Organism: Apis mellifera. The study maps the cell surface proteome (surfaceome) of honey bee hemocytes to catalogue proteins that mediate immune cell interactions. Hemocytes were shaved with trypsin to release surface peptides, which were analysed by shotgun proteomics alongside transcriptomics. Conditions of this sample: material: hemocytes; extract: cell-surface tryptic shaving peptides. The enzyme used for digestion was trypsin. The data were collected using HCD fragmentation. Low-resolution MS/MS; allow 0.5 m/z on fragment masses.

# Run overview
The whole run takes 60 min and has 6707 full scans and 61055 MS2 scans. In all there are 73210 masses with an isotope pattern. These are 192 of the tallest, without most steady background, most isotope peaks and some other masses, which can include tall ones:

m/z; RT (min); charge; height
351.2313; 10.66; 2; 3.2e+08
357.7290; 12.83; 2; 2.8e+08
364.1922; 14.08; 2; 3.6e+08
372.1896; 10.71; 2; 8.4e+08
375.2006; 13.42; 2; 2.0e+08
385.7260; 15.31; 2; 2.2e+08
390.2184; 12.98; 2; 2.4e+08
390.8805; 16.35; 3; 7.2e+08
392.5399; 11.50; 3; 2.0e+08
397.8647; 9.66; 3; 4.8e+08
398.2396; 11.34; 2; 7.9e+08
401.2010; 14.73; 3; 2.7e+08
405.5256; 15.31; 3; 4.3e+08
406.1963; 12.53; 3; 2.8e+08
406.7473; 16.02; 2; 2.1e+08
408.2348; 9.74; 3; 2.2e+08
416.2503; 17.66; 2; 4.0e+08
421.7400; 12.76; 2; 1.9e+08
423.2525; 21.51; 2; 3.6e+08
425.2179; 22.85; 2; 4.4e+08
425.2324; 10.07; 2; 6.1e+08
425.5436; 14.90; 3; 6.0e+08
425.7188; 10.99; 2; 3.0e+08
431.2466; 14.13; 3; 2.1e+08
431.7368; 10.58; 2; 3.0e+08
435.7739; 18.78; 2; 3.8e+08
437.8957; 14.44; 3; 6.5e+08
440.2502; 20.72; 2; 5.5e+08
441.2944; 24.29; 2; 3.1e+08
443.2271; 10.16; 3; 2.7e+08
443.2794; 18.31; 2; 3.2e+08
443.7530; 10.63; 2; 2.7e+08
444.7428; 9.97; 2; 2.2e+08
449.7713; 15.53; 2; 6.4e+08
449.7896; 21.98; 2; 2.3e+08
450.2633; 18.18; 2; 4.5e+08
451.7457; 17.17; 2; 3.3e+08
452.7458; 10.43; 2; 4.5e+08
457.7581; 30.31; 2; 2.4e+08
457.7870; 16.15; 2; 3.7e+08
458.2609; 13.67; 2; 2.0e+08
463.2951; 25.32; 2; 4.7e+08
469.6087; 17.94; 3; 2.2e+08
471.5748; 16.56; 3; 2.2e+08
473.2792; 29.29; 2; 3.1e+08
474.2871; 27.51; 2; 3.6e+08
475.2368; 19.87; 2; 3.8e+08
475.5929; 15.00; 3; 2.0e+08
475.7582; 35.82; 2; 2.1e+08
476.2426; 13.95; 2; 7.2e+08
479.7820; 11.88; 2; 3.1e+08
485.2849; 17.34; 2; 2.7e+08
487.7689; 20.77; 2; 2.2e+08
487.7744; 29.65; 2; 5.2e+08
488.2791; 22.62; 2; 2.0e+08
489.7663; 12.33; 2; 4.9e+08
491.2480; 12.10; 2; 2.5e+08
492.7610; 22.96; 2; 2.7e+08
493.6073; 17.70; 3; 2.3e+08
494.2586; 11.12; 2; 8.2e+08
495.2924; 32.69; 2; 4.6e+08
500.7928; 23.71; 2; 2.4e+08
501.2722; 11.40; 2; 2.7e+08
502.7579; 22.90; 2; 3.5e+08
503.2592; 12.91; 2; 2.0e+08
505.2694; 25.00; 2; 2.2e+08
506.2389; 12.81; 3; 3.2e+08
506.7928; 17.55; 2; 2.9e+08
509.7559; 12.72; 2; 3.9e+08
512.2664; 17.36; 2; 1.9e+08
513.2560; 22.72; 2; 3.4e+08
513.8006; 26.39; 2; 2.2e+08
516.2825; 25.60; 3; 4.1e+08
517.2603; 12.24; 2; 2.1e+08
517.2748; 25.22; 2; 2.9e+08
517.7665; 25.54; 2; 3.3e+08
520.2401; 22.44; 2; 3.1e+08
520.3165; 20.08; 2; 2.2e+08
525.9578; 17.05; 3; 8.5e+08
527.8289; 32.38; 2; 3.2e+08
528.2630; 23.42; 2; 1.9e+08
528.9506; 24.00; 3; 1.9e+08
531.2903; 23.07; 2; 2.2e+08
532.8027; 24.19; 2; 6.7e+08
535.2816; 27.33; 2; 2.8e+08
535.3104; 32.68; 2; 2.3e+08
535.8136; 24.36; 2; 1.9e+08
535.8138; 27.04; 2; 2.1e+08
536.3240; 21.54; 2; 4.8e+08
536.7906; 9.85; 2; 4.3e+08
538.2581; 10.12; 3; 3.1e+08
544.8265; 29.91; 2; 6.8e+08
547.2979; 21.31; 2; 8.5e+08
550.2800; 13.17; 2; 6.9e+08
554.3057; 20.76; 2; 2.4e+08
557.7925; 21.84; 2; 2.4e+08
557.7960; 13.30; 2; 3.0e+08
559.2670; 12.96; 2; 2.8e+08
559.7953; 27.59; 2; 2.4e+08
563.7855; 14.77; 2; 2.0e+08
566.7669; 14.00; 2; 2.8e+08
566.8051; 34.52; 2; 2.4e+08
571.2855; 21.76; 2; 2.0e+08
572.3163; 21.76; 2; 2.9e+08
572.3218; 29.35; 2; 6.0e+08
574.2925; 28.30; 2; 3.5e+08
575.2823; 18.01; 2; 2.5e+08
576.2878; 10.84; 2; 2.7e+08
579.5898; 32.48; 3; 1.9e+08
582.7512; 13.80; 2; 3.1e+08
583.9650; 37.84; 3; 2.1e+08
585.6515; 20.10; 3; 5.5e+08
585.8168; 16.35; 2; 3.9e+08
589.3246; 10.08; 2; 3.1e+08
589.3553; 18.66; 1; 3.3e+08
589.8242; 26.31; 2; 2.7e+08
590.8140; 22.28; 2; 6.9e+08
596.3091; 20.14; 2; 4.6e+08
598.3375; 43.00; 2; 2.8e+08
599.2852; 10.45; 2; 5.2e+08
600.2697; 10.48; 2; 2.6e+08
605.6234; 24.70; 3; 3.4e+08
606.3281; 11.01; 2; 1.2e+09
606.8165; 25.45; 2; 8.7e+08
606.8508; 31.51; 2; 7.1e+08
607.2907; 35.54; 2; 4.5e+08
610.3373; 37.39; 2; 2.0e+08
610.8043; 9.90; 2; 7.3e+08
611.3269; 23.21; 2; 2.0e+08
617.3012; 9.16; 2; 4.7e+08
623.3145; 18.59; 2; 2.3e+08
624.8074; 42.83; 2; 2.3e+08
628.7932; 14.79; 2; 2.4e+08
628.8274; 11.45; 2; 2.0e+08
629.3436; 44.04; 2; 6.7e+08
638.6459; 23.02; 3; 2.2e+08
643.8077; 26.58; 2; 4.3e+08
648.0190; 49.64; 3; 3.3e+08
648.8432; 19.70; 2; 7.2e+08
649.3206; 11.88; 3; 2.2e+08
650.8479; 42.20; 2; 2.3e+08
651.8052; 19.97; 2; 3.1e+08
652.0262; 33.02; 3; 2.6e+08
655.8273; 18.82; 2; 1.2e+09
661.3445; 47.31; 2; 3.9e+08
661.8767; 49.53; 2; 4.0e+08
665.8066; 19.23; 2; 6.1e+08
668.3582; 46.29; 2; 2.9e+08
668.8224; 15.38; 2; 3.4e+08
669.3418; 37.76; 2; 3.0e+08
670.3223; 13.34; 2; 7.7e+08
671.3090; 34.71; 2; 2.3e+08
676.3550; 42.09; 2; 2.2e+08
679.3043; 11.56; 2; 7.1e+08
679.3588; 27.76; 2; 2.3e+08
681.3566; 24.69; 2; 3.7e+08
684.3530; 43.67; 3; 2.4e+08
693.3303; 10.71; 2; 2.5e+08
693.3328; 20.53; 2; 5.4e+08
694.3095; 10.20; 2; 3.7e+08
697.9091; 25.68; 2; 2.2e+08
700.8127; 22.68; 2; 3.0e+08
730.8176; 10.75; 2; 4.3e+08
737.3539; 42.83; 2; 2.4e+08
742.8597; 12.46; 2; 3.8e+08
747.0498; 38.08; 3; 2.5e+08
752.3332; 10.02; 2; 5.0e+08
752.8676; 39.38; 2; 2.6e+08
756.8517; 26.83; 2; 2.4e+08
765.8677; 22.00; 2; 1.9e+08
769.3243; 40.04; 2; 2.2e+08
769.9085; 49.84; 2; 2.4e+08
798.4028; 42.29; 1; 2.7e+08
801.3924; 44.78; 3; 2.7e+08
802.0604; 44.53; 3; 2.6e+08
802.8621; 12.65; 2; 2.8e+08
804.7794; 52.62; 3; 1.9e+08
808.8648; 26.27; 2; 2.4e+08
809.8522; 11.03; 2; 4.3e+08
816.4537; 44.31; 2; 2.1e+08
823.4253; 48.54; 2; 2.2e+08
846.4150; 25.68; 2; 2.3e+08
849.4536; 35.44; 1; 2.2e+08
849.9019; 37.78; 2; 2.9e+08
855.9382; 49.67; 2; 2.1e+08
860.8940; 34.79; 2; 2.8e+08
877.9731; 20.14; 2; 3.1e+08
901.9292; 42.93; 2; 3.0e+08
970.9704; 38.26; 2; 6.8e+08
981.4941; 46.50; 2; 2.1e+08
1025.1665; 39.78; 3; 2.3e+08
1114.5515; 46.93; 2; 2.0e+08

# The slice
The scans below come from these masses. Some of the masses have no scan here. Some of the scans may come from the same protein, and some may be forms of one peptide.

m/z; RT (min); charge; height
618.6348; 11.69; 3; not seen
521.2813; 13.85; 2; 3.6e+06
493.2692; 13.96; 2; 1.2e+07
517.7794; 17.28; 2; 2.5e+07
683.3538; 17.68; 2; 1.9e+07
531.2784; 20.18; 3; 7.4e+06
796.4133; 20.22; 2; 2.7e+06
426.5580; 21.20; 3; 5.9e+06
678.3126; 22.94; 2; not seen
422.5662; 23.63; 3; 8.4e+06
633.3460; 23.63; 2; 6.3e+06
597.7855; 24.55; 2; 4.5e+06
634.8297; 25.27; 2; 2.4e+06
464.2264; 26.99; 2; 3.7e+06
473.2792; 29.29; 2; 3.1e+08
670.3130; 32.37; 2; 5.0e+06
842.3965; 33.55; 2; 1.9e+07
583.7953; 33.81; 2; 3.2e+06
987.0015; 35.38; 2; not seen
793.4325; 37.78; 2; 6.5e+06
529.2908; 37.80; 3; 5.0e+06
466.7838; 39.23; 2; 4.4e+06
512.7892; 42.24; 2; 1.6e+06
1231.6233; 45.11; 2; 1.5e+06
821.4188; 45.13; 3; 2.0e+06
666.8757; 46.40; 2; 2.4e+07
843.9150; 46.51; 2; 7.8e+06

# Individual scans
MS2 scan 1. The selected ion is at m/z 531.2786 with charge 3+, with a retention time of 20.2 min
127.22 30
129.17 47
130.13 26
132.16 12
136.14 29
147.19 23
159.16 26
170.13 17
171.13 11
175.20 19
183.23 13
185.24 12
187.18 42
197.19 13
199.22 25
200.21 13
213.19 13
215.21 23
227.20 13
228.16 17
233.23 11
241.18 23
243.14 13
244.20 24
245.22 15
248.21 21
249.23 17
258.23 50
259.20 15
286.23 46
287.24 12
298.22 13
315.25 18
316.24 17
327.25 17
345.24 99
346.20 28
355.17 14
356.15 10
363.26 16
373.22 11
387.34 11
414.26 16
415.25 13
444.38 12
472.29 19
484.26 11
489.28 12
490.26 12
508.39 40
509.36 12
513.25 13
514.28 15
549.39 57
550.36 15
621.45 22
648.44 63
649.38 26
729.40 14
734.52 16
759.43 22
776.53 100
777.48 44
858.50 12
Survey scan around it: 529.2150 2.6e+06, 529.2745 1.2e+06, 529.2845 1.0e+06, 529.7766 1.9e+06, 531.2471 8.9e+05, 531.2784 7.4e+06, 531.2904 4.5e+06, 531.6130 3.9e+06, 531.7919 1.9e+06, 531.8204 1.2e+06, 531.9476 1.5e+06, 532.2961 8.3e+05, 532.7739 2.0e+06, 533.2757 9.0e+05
Peak identities:
345.24	y3
129.17	y1-H2O
187.18	b3++
508.39	y4
136.14	imm. Y
244.20	b2
147.19	y1
621.45	y5
248.21	y2
472.29	b4
327.25	y3-H2O
734.52	y6
729.40	b6
355.17	b3-H2O
227.20	b2-NH3
858.50	b7
509.36	y4 iso1
373.22	b3
Candidates:
#1 KDEVQEEIIYPTK - very strong
Source protein: Cysteine proteinase CG12163 isoform X2 (408851, A0A7M7R6H0)

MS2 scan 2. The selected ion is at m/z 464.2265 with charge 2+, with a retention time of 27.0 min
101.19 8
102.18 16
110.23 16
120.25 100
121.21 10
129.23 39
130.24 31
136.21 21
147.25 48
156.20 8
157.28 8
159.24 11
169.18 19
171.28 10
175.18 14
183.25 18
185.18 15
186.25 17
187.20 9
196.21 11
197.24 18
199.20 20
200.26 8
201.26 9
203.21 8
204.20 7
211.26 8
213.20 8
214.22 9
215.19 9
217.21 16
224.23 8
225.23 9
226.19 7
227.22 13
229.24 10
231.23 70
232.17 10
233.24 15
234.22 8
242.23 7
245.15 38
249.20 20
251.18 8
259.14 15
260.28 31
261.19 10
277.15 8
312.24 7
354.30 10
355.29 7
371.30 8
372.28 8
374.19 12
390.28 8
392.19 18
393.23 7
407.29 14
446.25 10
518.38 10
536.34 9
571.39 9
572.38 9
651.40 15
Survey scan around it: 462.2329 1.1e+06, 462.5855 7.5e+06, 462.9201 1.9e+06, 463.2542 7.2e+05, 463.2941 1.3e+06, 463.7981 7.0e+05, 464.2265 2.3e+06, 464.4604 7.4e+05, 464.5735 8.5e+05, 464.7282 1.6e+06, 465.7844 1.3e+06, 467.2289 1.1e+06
Peak identities:
120.25	imm. F
147.25	y1
129.23	y1-H2O
260.28	y2
249.20	a2
392.19	b3
102.18	a1
259.14	b2-H2O
651.40	y5
407.29	y3
374.19	b3-H2O
518.38	y4-H2O
536.34	y4
390.28	y3-NH3
277.15	b2
242.23	y2-H2O
Candidates:
#1 EFDEFLK - strong
Source protein: Cysteine proteinase CG12163 isoform X2 (408851, A0A7M7R6H0)

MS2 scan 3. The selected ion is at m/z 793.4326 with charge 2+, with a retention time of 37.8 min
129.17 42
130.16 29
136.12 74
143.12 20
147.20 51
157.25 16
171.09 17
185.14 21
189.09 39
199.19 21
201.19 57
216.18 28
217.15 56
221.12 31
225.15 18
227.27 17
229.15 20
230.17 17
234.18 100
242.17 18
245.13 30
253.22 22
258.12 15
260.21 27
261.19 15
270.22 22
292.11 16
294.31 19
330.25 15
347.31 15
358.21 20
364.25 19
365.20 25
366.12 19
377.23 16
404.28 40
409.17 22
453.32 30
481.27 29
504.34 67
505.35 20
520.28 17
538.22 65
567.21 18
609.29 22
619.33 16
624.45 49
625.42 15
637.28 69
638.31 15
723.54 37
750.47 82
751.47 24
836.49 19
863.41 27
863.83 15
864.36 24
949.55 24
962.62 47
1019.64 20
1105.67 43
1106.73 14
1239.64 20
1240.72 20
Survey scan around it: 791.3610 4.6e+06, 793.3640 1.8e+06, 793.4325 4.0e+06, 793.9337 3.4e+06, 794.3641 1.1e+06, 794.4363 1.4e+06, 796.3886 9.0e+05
Peak identities:
234.18	y2
750.47	b7
136.12	imm. Y
637.28	b6
538.22	b5
201.19	a2
217.15	y2-NH3
147.20	y1
624.45	y6
962.62	b9
1105.67	y11
129.17	y1-H2O
404.28	y4
723.54	y7
453.32	a4
481.27	b4
216.18	y2-H2O
863.41	b8
949.55	y9
751.47	b7 iso1
609.29	a6
229.15	b2
1019.64	b10
1239.64	b12
836.49	y8
520.28	b5-H2O
619.33	b6-H2O
638.31	b6 iso1
330.25	y3-NH3
347.31	y3
625.42	y6 iso1
1106.73	y11 iso1
Candidates:
#1 DLDHGVLIVGYGISK - very strong
Source protein: Cysteine proteinase CG12163 isoform X2 (408851, A0A7M7R6H0)

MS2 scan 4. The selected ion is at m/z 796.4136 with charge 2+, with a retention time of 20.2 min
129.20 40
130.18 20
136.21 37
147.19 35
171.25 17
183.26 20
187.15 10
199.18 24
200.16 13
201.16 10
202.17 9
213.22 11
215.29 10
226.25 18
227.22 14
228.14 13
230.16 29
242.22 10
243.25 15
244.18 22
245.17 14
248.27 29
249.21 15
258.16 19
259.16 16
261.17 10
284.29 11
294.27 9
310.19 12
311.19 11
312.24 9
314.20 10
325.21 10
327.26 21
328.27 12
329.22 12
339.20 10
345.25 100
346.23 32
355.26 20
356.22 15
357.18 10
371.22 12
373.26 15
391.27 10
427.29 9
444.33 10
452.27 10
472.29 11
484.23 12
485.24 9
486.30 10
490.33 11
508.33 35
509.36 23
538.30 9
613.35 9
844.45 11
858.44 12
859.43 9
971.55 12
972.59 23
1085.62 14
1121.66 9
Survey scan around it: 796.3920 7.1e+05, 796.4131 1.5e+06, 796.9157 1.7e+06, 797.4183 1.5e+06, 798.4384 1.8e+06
Same neutral mass as scan 1, in a different charge state and at about the same time. Recurring here: that scan's b2, b3, b4, b7, y1, y2 and y4.
Peak identities:
345.25	y3 or a3
129.20	y1-H2O
136.21	imm. Y
147.19	y1
508.33	y4
248.27	y2
230.16	y2-H2O
244.18	b2
327.26	y3-H2O
355.26	b3-H2O
226.25	b2-H2O
373.26	b3
971.55	b8
858.44	b7
472.29	b4
490.33	y4-H2O
444.33	a4
Candidates:
#1 KDEVQEEIIYPTK - very strong
Source protein: Cysteine proteinase CG12163 isoform X2 (408851, A0A7M7R6H0)

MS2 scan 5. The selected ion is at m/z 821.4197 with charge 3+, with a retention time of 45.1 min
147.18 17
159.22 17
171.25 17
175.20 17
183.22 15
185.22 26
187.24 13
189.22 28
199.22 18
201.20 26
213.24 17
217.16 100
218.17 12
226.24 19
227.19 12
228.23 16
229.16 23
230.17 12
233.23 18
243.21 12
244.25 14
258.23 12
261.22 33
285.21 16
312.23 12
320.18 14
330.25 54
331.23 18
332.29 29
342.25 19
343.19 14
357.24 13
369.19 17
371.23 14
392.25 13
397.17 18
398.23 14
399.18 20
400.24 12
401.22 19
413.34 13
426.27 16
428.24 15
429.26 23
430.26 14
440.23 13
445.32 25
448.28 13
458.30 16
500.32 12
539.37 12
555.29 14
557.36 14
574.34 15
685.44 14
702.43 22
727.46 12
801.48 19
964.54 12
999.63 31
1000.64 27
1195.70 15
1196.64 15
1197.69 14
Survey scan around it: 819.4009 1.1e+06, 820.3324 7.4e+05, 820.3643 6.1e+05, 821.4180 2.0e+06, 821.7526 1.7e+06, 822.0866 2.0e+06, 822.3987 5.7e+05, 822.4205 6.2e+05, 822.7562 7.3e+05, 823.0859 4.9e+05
Peak identities:
217.16	b2
330.25	b3
261.22	y2
999.63	y9
332.29	y3
189.22	a2
445.32	y4
429.26	b4
702.43	y6
801.48	y7
147.18	y1
458.30	a5
574.34	y5
685.44	y6-NH3
500.32	y9++
243.21	y2-H2O
539.37	b6-H2O
312.23	b3-H2O
Candidates:
#1 SELVGASSYIDINNPTVQELANK - very strong
Source protein: Cysteine proteinase CG12163 isoform X2 (408851, A0A7M7R6H0)

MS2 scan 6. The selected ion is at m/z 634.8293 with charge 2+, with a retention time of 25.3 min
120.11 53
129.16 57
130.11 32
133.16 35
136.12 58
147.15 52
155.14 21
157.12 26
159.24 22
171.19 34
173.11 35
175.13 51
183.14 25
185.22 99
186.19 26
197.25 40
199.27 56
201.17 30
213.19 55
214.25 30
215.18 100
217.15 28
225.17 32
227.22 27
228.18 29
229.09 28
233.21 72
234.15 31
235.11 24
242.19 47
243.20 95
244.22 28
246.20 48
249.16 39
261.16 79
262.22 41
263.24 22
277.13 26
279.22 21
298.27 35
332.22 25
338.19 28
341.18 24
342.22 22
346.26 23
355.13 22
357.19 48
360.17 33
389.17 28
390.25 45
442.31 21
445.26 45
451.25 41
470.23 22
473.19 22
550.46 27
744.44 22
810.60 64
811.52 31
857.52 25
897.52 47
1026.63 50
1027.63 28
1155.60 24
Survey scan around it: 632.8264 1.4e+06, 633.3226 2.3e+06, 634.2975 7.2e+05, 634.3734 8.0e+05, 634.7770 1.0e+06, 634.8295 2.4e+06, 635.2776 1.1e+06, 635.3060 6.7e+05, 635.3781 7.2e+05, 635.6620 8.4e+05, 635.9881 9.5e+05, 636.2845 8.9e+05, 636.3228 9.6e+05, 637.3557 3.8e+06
Peak identities:
215.18	a2
243.20	b2
810.60	y6
136.12	imm. Y
175.13	y1
1026.63	y8
357.19	y5++
897.52	y7
451.25	y3
225.17	b2-H2O
811.52	y6 iso1
1027.63	y8 iso1
338.19	y2
550.46	y4
157.12	y1-H2O
1155.60	y9
Candidates:
#1 LEESPYVIYR - very strong
Source protein: Cysteine proteinase CG12163 isoform X2 (408851, A0A7M7R6H0)

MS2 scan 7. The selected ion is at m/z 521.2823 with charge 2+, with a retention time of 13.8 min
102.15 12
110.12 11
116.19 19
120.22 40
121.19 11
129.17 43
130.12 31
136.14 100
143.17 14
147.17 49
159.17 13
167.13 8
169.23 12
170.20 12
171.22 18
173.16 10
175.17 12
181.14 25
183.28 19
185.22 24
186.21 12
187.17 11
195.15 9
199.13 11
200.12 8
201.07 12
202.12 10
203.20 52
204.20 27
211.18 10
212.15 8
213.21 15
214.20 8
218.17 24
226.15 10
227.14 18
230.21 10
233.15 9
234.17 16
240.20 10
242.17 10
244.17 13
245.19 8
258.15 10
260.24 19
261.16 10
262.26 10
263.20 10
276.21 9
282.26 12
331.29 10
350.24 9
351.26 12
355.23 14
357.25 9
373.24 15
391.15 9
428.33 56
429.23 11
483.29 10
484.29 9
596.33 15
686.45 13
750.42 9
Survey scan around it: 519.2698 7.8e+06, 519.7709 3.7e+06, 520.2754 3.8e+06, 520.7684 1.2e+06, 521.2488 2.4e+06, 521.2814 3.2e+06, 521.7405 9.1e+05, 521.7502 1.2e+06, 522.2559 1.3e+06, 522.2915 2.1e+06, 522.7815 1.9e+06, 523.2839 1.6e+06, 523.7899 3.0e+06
Peak identities:
428.33	y4
147.17	y1
129.17	y1-H2O
218.17	y2
596.33	b5-H2O
355.23	b3-NH3
429.23	y4 iso1
331.29	y3
230.21	a2
483.29	b4-H2O
258.15	b2
240.20	b2-H2O
Candidates:
#1 QENEIPLAK - very strong
Source protein: Cysteine proteinase CG12163 isoform X2 (408851, A0A7M7R6H0)

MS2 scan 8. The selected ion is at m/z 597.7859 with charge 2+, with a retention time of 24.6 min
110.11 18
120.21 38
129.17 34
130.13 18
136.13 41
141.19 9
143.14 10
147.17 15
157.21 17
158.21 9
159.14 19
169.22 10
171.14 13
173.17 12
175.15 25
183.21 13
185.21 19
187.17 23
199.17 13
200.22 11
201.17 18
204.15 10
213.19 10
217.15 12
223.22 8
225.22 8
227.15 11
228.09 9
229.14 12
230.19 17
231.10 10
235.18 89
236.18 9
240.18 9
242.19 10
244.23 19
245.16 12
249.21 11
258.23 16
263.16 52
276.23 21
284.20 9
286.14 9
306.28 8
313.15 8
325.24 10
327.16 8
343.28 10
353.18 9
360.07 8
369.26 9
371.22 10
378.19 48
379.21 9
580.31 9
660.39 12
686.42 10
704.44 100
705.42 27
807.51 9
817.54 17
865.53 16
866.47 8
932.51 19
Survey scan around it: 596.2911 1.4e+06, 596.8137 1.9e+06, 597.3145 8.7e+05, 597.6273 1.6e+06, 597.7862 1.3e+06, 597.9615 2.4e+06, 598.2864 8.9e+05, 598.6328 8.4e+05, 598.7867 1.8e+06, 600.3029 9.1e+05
Peak identities:
704.44	y6
235.18	a2
263.16	b2
378.19	b3
120.21	imm. F
705.42	y6 iso1
175.15	y1
276.23	y2
932.51	y8
157.21	y1-H2O
817.54	y7
258.23	y2-H2O
686.42	y6-H2O
379.21	b3 iso1
Candidates:
#1 DFDLPTTETR - very strong
Source protein: Cysteine proteinase CG12163 isoform X2 (408851, A0A7M7R6H0)

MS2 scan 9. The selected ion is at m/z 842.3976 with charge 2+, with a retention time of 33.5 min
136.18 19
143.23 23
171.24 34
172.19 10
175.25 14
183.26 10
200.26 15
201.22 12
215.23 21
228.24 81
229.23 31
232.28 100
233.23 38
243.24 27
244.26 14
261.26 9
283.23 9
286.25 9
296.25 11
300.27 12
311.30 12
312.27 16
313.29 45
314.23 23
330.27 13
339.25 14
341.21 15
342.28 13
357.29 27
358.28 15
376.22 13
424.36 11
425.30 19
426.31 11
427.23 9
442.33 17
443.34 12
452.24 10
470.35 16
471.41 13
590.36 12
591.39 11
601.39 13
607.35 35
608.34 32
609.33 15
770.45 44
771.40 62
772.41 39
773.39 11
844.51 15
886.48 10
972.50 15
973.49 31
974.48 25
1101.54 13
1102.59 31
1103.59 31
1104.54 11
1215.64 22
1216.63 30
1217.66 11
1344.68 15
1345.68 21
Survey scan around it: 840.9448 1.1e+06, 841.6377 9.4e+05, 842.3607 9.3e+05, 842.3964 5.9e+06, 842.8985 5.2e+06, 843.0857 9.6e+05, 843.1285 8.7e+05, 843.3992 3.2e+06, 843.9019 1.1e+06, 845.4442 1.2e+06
Peak identities:
232.28	y2
228.24	b3
313.29	a4
770.45	y6
607.35	y5
171.24	b2
143.23	a2
215.23	y2-NH3
136.18	imm. Y
442.33	a5
470.35	b5
972.50	y8
200.26	a3
341.21	b4
175.25	y1
330.27	y3-NH3
1101.54	y9
590.36	y5-NH3
452.24	b5-H2O
Candidates:
#1 LGGLELESDYPYDGR - very strong
Source protein: Cysteine proteinase CG12163 isoform X2 (408851, A0A7M7R6H0)

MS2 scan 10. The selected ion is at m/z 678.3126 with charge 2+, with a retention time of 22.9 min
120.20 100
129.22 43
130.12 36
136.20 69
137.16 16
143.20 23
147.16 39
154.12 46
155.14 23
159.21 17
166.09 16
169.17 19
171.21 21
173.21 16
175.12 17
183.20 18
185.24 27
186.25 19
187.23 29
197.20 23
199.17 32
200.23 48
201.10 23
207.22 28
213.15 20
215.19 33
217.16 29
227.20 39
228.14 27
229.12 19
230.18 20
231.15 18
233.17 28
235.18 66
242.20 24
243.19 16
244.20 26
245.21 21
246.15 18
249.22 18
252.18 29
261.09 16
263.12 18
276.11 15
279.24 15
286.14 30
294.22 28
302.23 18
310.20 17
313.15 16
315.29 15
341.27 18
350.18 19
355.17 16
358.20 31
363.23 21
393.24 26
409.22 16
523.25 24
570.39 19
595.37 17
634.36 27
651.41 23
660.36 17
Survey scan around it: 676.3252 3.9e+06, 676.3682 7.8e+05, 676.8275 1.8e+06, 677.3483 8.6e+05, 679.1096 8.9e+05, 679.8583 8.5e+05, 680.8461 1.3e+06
Peak identities:
120.20	imm. F
235.18	b2
129.22	y1-H2O
147.16	y1
217.16	b2-H2O
207.22	a2
294.22	y2
523.25	y4
651.41	y5
350.18	b3
409.22	y3
Candidates:
#1 SM[+15.9949]DELIQNDFK - very strong
Source protein: Cysteine proteinase CG12163 isoform X2 (408851, A0A7M7R6H0)

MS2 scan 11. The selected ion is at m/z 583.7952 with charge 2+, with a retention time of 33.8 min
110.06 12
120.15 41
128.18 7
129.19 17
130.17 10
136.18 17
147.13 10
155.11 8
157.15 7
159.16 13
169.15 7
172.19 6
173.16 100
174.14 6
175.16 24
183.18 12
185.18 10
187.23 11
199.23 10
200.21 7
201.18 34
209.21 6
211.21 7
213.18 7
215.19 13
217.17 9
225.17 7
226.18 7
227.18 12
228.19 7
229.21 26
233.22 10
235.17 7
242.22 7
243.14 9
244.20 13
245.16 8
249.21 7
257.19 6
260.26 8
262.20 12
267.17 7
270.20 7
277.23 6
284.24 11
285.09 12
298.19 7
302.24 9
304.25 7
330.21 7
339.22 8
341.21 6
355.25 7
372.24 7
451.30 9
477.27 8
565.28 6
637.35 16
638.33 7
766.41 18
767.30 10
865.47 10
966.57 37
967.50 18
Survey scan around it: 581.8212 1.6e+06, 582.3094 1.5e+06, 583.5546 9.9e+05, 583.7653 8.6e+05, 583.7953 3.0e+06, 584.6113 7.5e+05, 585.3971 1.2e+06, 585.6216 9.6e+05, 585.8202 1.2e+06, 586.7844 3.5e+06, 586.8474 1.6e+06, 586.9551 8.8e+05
Peak identities:
173.16	a2
120.15	imm. F
966.57	y7
201.18	b2
175.16	y1
967.50	y7 iso1
766.41	y5
637.35	y4
159.16	imm. W
183.18	b2-H2O
284.24	b3-H2O
767.30	y5 iso1
865.47	y6
451.30	y3
302.24	b3
157.15	y1-H2O
638.33	y4 iso1
304.25	y2
Candidates:
#1 TVTVEWFER - very strong
Source protein: Kinesin-like protein KIF2A isoform X1 (LOC409727, A0A7M7MKG3)

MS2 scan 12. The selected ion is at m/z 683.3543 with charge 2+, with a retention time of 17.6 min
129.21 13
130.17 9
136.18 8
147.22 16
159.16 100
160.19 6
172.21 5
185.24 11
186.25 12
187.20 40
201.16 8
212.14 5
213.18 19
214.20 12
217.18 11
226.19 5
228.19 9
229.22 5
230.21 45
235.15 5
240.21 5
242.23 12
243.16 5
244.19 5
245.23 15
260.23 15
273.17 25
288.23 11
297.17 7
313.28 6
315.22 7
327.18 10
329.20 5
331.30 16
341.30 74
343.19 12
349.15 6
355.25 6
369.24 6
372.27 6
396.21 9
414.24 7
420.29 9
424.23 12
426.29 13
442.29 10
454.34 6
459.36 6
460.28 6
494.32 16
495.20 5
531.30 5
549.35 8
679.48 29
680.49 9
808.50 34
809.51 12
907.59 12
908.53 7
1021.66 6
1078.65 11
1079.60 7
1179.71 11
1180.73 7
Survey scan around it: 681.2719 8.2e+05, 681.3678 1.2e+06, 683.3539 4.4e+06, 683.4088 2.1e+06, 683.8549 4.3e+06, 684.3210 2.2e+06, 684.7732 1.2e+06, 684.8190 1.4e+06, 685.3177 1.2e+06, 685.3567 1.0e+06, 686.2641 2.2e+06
Peak identities:
159.16	a2
187.20	b2
808.50	y7
679.48	y6
331.30	y3
147.22	y1
494.32	y4
260.23	a3 or y2
129.21	y1-H2O
242.23	y2-H2O
809.51	y7 iso1
907.59	y8
1179.71	y11
1078.65	y10
288.23	b3
442.29	b5-NH3
327.18	b4-H2O
680.49	y6 iso1
136.18	imm. Y
1180.73	y11 iso1
1079.60	y10 iso1
908.53	y8 iso1
313.28	y3-H2O
454.34	y8++
459.36	b5
1021.66	y9
495.20	y4 iso1
Candidates:
#1 SVTGNVEGQYAIK - very strong
Source protein: Cysteine proteinase CG12163 isoform X2 (408851, A0A7M7R6H0)

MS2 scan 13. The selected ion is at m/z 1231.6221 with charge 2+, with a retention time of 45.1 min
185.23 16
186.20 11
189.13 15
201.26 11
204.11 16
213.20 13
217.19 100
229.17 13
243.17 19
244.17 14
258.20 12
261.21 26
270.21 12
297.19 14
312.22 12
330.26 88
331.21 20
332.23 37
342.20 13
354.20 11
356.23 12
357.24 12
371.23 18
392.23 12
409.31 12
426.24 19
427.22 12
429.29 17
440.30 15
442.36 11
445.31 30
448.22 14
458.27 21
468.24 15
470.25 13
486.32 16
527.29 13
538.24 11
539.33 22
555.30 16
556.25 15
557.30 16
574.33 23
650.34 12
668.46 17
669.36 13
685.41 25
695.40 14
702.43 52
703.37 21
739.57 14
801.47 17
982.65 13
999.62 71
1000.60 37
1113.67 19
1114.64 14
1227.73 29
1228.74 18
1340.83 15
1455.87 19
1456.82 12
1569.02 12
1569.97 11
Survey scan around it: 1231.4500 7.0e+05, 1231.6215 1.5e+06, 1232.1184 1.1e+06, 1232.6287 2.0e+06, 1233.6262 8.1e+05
Same neutral mass as scan 5, in a different charge state and at about the same time. Shared peaks include scan 5's b4, y2, y3, y4, y5, y6, y7 and y9.
Peak identities:
217.19	b2
330.26	b3
999.62	y9
702.43	y6
332.23	y3
1000.60	y9 iso1
445.31	y4
1227.73	y11
261.21	y2
685.41	y6-NH3
574.33	y5
539.33	b6-H2O
458.27	a5
1455.87	y13
243.17	y2-H2O
1113.67	y10
1228.74	y11 iso1
429.29	b4
801.47	y7
486.32	b5
557.30	b6
468.24	b5-H2O
1340.83	y12
189.13	a2
1114.64	y10 iso1
982.65	y9-NH3
312.22	b3-H2O
1569.02	y14
1456.82	y13 iso1
1569.97	y14 iso1
Candidates:
#1 SELVGASSYIDINNPTVQELANK - very strong
Source protein: Cysteine proteinase CG12163 isoform X2 (408851, A0A7M7R6H0)

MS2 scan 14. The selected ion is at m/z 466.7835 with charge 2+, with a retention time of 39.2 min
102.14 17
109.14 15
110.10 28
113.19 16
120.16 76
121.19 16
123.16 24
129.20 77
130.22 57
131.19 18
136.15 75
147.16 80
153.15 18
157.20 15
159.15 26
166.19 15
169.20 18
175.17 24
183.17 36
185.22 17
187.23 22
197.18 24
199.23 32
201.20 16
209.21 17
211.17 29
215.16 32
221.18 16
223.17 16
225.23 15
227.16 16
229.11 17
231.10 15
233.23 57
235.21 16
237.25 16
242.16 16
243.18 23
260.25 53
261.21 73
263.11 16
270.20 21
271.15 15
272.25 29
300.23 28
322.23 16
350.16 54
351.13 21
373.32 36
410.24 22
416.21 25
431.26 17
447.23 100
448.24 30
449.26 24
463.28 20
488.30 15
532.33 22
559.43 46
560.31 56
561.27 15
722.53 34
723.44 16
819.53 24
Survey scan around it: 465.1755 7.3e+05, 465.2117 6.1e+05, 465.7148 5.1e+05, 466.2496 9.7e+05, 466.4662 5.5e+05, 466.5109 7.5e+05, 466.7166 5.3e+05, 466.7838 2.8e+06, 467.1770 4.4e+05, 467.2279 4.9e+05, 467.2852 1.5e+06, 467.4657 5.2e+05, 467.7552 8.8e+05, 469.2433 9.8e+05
Peak identities:
147.16	y1
129.20	y1-H2O
136.15	imm. Y
560.31	b4
260.25	y2
559.43	y4
183.17	a2
373.32	y3
722.53	y5
211.17	b2
159.15	imm. W
819.53	y6
243.18	y2-NH3
410.24	y6++
723.44	y5 iso1
561.27	b4 iso1
Candidates:
#1 LPYWIIK - very strong
Source protein: Cysteine proteinase CG12163 isoform X2 (408851, A0A7M7R6H0)

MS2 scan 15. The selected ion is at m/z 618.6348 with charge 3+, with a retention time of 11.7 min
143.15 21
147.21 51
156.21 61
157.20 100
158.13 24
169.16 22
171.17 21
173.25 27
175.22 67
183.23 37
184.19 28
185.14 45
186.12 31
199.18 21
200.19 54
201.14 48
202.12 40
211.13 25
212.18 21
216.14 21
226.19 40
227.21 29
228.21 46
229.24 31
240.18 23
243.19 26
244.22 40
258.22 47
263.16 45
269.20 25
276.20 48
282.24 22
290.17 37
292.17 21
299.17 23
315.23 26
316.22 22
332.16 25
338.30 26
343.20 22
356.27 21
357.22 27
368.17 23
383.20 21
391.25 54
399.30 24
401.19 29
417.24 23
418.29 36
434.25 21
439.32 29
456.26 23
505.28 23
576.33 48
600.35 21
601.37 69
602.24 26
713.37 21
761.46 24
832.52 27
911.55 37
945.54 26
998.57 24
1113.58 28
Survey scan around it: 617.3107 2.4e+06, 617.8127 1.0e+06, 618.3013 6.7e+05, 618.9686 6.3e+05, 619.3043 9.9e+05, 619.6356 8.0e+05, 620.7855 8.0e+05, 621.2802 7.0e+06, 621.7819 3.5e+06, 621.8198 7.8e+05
Peak identities:
157.20	a2 or y1-H2O
175.22	y1
576.33	y4
185.14	b2
911.55	y7
439.32	y3
1113.58	y9
357.22	y5++
338.30	y2
998.57	y8
299.17	b3
456.26	y7++
282.24	b3-NH3
713.37	y5
Candidates:
#1 ALNSLNQDSPTHHTYR - very strong
Source protein: Cysteine proteinase CG12163 isoform X2 (408851, A0A7M7R6H0)

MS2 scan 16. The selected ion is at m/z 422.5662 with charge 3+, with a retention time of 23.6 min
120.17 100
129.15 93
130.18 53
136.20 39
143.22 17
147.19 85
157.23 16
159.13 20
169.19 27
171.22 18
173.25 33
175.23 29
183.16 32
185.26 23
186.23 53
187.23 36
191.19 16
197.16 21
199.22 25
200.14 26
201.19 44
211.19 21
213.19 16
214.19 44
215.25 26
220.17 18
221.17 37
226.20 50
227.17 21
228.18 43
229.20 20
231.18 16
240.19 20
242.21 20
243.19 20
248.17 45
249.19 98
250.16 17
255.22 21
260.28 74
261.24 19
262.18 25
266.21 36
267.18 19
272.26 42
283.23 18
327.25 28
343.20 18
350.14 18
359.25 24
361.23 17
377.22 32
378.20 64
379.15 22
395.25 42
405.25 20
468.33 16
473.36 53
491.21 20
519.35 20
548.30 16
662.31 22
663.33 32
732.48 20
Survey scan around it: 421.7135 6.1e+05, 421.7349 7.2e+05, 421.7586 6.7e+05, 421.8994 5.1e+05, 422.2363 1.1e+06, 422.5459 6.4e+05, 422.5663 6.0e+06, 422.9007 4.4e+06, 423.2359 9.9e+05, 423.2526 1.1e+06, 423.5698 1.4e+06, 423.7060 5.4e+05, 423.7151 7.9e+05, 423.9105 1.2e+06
Peak identities:
129.15	y1-H2O
147.19	y1
260.28	y2
473.36	y4
248.17	b2-H2O
395.25	b3
266.21	b2
377.22	b3-H2O
359.25	y3
662.31	b6-H2O
243.19	y2-NH3
242.21	y2-H2O
283.23	b5++
Candidates:
#1 QHELGDINVLK - very strong
Source protein: Cysteine proteinase CG12163 isoform X2 (408851, A0A7M7R6H0)

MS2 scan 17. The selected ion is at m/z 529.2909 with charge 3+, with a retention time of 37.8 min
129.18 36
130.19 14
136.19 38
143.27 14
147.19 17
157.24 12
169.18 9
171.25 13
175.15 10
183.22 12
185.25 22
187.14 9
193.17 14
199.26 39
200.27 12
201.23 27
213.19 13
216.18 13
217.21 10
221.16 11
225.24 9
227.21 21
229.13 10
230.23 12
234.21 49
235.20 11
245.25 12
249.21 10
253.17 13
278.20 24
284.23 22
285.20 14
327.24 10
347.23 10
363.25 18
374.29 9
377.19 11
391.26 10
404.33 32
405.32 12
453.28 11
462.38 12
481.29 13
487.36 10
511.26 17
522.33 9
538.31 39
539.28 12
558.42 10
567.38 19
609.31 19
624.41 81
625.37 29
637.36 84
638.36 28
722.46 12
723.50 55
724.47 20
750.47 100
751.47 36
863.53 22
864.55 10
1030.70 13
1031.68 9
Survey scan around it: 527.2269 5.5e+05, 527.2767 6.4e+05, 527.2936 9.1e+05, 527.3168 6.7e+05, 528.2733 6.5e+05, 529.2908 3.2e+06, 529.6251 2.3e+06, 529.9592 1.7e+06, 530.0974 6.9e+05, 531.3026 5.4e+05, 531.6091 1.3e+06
The same neutral mass as scan 3, at another charge and at about the same time. Recurring here: that scan's b7, b8, y1, y2, y3, y4, y6 and y7.
Peak identities:
750.47	b7
637.36	b6
624.41	y6
723.50	y7
234.21	y2
538.31	b5
136.19	imm. Y
129.18	y1-H2O
751.47	b7 iso1
404.33	y4
625.37	y6 iso1
638.36	b6 iso1
201.23	a2
863.53	b8
284.23	y5++
724.47	y7 iso1
567.38	y5
147.19	y1
481.29	b4
216.18	y2-H2O
539.28	b5 iso1
405.32	y4 iso1
453.28	a4 or y13+++
864.55	b8 iso1
347.23	y3
229.13	b2
Candidates:
#1 DLDHGVLIVGYGISK - very strong
Source protein: Cysteine proteinase CG12163 isoform X2 (408851, A0A7M7R6H0)

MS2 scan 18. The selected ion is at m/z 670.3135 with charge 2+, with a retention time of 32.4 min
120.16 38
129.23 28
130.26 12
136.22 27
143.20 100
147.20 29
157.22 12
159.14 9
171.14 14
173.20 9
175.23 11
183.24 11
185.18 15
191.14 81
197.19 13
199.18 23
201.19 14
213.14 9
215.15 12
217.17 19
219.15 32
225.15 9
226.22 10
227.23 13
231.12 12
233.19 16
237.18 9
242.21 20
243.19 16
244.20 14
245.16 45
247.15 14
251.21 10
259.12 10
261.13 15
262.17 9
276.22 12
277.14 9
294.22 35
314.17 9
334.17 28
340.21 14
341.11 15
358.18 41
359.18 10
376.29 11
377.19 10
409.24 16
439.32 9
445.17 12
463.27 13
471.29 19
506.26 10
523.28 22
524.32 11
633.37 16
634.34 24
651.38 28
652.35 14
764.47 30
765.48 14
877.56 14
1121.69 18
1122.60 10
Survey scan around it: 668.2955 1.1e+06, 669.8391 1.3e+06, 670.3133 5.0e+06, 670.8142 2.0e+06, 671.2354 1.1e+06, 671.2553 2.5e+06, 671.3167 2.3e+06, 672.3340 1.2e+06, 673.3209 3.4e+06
Compared with scan 10, the neutral mass is about 16.00 Da lighter. Recurring here: that scan's y1, y2, y3, y4 and y5. Moved by the same mass: that scan's b2 to 219.15, b3 to 334.17.
Peak identities:
191.14	a2
120.16	imm. F
294.22	y2
219.15	b2
764.47	y6
147.20	y1
651.38	y5
129.23	y1-H2O
334.17	b3
634.34	y5-NH3
523.28	y4
1121.69	y9
633.37	y5-H2O
409.24	y3
877.56	y7
201.19	b2-H2O
652.35	y5 iso1
765.48	y6 iso1
463.27	b4
445.17	b4-H2O
276.22	y2-H2O
506.26	y4-NH3
1122.60	y9 iso1
439.32	y7++
Candidates:
#1 SMDELIQNDFK - very strong
Source protein: Cysteine proteinase CG12163 isoform X2 (408851, A0A7M7R6H0)

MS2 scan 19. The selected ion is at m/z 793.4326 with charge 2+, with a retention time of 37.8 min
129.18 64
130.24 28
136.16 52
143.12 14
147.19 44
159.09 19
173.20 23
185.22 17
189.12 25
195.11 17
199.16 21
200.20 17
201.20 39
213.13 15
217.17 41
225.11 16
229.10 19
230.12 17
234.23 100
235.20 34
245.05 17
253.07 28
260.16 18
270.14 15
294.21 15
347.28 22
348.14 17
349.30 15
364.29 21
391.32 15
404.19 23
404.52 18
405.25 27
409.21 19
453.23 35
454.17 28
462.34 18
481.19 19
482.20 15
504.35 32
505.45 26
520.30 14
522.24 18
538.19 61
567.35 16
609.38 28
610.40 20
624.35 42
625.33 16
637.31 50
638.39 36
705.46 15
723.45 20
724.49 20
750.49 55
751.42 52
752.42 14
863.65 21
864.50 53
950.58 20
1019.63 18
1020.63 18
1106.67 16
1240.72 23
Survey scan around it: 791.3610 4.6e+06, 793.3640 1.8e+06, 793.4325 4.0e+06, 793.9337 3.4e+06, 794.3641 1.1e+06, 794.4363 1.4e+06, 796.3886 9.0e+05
Same precursor as scan 3 and at about the same time. Shared peaks include scan 3's b8, b10, y1, y2, y3, y4, y6 and y7.
Peak identities:
234.23	y2
129.18	y1-H2O
538.19	b5
750.49	b7
136.16	imm. Y
637.31	b6
147.19	y1
624.35	y6
201.20	a2
453.23	a4
609.38	a6
404.19	y4
347.28	y3
863.65	b8
723.45	y7
481.19	b4
229.10	b2
1019.63	b10
567.35	y5
625.33	y6 iso1
705.46	y7-H2O
520.30	b5-H2O
Candidates:
#1 DLDHGVLIVGYGISK - very strong
Source protein: Cysteine proteinase CG12163 isoform X2 (408851, A0A7M7R6H0)

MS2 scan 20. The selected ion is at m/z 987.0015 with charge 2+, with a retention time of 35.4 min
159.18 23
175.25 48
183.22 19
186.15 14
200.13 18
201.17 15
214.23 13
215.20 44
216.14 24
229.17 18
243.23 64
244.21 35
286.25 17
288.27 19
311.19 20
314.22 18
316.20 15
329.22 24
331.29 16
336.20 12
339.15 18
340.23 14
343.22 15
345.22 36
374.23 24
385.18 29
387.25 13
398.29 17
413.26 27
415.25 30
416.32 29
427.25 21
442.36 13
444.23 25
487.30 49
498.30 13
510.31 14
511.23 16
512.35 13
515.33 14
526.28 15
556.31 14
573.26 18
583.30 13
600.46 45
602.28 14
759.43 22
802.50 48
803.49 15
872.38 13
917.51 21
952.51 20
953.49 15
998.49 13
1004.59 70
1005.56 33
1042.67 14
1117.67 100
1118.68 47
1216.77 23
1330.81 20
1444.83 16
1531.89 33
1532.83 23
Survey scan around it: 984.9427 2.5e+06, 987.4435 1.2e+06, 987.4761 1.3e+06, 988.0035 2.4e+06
Peak identities:
1117.67	y10
1004.59	y9
243.23	b2
487.30	y4
175.25	y1
802.50	y7
1118.68	y10 iso1
600.46	y5
215.20	a2
1531.89	y14
1005.56	y9 iso1
416.32	y3
1532.83	y14 iso1
1216.77	y11
917.51	y8
1330.81	y12
952.51	b9-NH3
288.27	y2
314.22	b3
286.25	a3
398.29	y3-H2O
511.23	b5-H2O
1444.83	y13
953.49	b9-NH3 iso1
803.49	y7 iso1
442.36	b4
Candidates:
#1 IEAQSNNVLSDSDLAQLR - very strong
Source protein: Kinesin-like protein KIF2A isoform X1 (LOC409727, A0A7M7MKG3)

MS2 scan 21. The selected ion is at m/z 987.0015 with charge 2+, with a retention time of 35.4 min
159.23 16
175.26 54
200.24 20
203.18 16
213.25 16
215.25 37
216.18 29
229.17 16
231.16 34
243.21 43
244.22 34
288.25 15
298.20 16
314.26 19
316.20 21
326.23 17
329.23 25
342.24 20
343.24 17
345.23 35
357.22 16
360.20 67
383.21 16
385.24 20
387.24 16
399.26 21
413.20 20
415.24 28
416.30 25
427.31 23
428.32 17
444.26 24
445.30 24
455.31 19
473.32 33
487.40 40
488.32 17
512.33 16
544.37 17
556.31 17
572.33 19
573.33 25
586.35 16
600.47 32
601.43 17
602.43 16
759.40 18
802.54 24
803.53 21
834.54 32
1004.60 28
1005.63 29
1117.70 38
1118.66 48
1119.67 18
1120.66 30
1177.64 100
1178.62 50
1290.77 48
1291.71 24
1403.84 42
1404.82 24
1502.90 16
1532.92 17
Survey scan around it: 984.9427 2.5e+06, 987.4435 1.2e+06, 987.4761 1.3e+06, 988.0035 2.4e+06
The same precursor as scan 20 and at about the same time. The peaks in common include that scan's y1, y2, y3, y4, y5, y7, y9 and y10.
Peak identities:
175.26	y1
243.21	b2
487.40	y4
1117.70	y10
215.25	a2
600.47	y5
1004.60	y9
416.30	y3
802.54	y7
399.26	y3-NH3
314.26	b3
488.32	y4 iso1
601.43	y5 iso1
512.33	b5-NH3
288.25	y2
Candidates:
#1 IEAQSNNVLSDSDLAQLR - very strong
Source protein: Kinesin-like protein KIF2A isoform X1 (LOC409727, A0A7M7MKG3)

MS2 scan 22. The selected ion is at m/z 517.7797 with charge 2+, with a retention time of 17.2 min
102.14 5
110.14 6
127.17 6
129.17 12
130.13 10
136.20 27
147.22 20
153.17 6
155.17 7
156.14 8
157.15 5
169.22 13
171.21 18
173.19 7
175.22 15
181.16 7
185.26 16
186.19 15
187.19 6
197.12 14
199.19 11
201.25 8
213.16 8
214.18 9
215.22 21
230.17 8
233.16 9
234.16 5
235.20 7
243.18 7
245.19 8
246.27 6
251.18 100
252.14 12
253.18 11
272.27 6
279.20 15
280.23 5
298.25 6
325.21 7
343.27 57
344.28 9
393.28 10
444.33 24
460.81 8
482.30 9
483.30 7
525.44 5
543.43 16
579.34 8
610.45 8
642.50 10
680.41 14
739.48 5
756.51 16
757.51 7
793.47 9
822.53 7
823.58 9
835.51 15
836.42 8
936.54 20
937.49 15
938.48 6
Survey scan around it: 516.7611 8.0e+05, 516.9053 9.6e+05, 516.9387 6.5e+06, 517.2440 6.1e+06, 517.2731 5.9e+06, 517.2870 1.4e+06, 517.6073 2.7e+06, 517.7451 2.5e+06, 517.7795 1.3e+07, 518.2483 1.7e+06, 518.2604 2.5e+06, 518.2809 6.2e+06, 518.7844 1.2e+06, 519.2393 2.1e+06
Peak identities:
251.18	a2
343.27	y3
136.20	imm. Y
444.33	y4
147.22	y1
756.51	y7
543.43	y5
279.20	b2
129.17	y1-H2O
642.50	y6
393.28	b3
757.51	y7 iso1
325.21	y3-H2O
272.27	y5++
246.27	y2
525.44	y5-H2O
739.48	y7-NH3
Candidates:
#1 DYNVVTPVK - very strong
Source protein: Cysteine proteinase CG12163 isoform X2 (408851, A0A7M7R6H0)

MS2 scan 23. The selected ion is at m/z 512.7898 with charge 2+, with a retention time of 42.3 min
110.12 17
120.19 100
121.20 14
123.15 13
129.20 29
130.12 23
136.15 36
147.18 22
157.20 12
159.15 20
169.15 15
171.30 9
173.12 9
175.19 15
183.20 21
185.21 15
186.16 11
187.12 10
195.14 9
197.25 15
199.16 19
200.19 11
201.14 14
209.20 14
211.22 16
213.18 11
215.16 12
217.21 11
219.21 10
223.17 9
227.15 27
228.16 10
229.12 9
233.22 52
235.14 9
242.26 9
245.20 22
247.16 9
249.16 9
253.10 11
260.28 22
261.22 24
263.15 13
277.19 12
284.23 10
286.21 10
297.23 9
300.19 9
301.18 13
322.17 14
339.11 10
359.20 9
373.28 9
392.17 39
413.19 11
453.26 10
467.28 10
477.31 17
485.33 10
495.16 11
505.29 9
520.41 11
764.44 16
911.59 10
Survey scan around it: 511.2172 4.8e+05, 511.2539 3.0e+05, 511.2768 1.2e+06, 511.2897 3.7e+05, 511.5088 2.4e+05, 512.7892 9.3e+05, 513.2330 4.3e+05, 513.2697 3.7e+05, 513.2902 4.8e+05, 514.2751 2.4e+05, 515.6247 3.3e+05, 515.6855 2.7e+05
Peak identities:
120.19	imm. F
233.22	a2
129.20	y1-H2O
261.22	b2
147.18	y1
260.28	y2
764.44	y6
520.41	y4
911.59	y7
242.26	y2-H2O
505.29	b4
373.28	y3
Candidates:
#1 LFEDFIIK - very strong
Source protein: Cysteine proteinase CG12163 isoform X2 (408851, A0A7M7R6H0)

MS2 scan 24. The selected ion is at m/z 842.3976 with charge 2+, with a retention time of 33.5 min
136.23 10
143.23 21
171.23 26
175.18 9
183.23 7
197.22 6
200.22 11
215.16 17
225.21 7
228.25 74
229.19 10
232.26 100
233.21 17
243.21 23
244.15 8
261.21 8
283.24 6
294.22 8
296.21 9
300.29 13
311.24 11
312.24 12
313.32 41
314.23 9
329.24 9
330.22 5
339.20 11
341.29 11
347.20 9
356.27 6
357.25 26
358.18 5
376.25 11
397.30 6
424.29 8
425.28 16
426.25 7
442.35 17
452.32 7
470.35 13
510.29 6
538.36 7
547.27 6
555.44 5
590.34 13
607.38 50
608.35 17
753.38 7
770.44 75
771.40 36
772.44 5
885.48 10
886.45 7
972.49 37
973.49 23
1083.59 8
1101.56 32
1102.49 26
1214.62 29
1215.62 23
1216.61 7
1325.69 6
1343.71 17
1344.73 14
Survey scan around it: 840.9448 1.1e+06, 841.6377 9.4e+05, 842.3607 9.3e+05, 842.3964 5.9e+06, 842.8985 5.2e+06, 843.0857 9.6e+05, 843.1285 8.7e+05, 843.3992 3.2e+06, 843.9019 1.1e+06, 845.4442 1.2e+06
The same precursor as scan 9 and at about the same time. Recurring here: that scan's b4, b5, y1, y2, y5, y6, y8 and y9.
Peak identities:
232.26	y2
770.44	y6
228.25	b3
607.38	y5
313.32	a4
972.49	y8
771.40	y6 iso1
1101.56	y9
1214.62	y10
1102.49	y9 iso1
171.23	b2
1215.62	y10 iso1
973.49	y8 iso1
143.23	a2
1343.71	y11
442.35	a5
215.16	y2-NH3
608.35	y5 iso1
1344.73	y11 iso1
470.35	b5
590.34	y5-NH3
200.22	a3
341.29	b4
885.48	y7
136.23	imm. Y
175.18	y1
347.20	y3
329.24	y3-H2O
1083.59	y9-H2O
452.32	b5-H2O
753.38	y6-NH3
886.45	y7 iso1
510.29	y4
1325.69	y11-H2O
555.44	a6
Candidates:
#1 LGGLELESDYPYDGR - very strong
Source protein: Cysteine proteinase CG12163 isoform X2 (408851, A0A7M7R6H0)

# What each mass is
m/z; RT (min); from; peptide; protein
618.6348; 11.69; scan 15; ALNSLNQDSPTHHTYR; Cysteine proteinase CG12163 isoform X2 (A0A7M7R6H0)
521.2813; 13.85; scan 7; QENEIPLAK; Cysteine proteinase CG12163 isoform X2 (A0A7M7R6H0)
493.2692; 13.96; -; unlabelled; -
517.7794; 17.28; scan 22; DYNVVTPVK; Cysteine proteinase CG12163 isoform X2 (A0A7M7R6H0)
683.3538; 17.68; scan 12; SVTGNVEGQYAIK; Cysteine proteinase CG12163 isoform X2 (A0A7M7R6H0)
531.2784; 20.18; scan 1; KDEVQEEIIYPTK; Cysteine proteinase CG12163 isoform X2 (A0A7M7R6H0)
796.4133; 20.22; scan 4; KDEVQEEIIYPTK; Cysteine proteinase CG12163 isoform X2 (A0A7M7R6H0)
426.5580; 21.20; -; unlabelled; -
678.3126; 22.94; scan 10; SM[+15.9949]DELIQNDFK; Cysteine proteinase CG12163 isoform X2 (A0A7M7R6H0)
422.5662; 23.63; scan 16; QHELGDINVLK; Cysteine proteinase CG12163 isoform X2 (A0A7M7R6H0)
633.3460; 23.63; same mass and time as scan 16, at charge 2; QHELGDINVLK; Cysteine proteinase CG12163 isoform X2 (A0A7M7R6H0)
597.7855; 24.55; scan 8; DFDLPTTETR; Cysteine proteinase CG12163 isoform X2 (A0A7M7R6H0)
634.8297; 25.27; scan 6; LEESPYVIYR; Cysteine proteinase CG12163 isoform X2 (A0A7M7R6H0)
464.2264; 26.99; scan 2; EFDEFLK; Cysteine proteinase CG12163 isoform X2 (A0A7M7R6H0)
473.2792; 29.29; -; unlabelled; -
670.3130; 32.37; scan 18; SMDELIQNDFK; Cysteine proteinase CG12163 isoform X2 (A0A7M7R6H0)
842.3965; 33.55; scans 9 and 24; LGGLELESDYPYDGR; Cysteine proteinase CG12163 isoform X2 (A0A7M7R6H0)
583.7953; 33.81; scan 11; TVTVEWFER; Kinesin-like protein KIF2A isoform X1 (A0A7M7MKG3)
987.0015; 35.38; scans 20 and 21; IEAQSNNVLSDSDLAQLR; Kinesin-like protein KIF2A isoform X1 (A0A7M7MKG3)
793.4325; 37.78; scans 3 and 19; DLDHGVLIVGYGISK; Cysteine proteinase CG12163 isoform X2 (A0A7M7R6H0)
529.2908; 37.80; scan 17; DLDHGVLIVGYGISK; Cysteine proteinase CG12163 isoform X2 (A0A7M7R6H0)
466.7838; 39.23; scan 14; LPYWIIK; Cysteine proteinase CG12163 isoform X2 (A0A7M7R6H0)
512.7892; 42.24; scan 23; LFEDFIIK; Cysteine proteinase CG12163 isoform X2 (A0A7M7R6H0)
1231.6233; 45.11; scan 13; SELVGASSYIDINNPTVQELANK; Cysteine proteinase CG12163 isoform X2 (A0A7M7R6H0)
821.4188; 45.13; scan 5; SELVGASSYIDINNPTVQELANK; Cysteine proteinase CG12163 isoform X2 (A0A7M7R6H0)
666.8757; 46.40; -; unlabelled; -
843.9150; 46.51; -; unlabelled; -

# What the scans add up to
- Scans 1, 2, 3, 4, 5, 6, 7, 8, 9, 10, 12, 13, 14, 15, 16, 17, 18, 19, 22, 23 and 24: 15 peptides of Cysteine proteinase CG12163 isoform X2 (408851, A0A7M7R6H0). These scans cover residues 42-57, 67-76, 103-113, 209-219, 386-402, 409-421, 438-460, 575-582, 646-654, 670-678, 690-702, 739-753, 819-833 and 841-847 of its 881 residues.
- Scans 11, 20 and 21: 2 peptides of Kinesin-like protein KIF2A isoform X1 (LOC409727, A0A7M7MKG3). These scans cover residues 39-47 and 658-675 of its 1130 residues.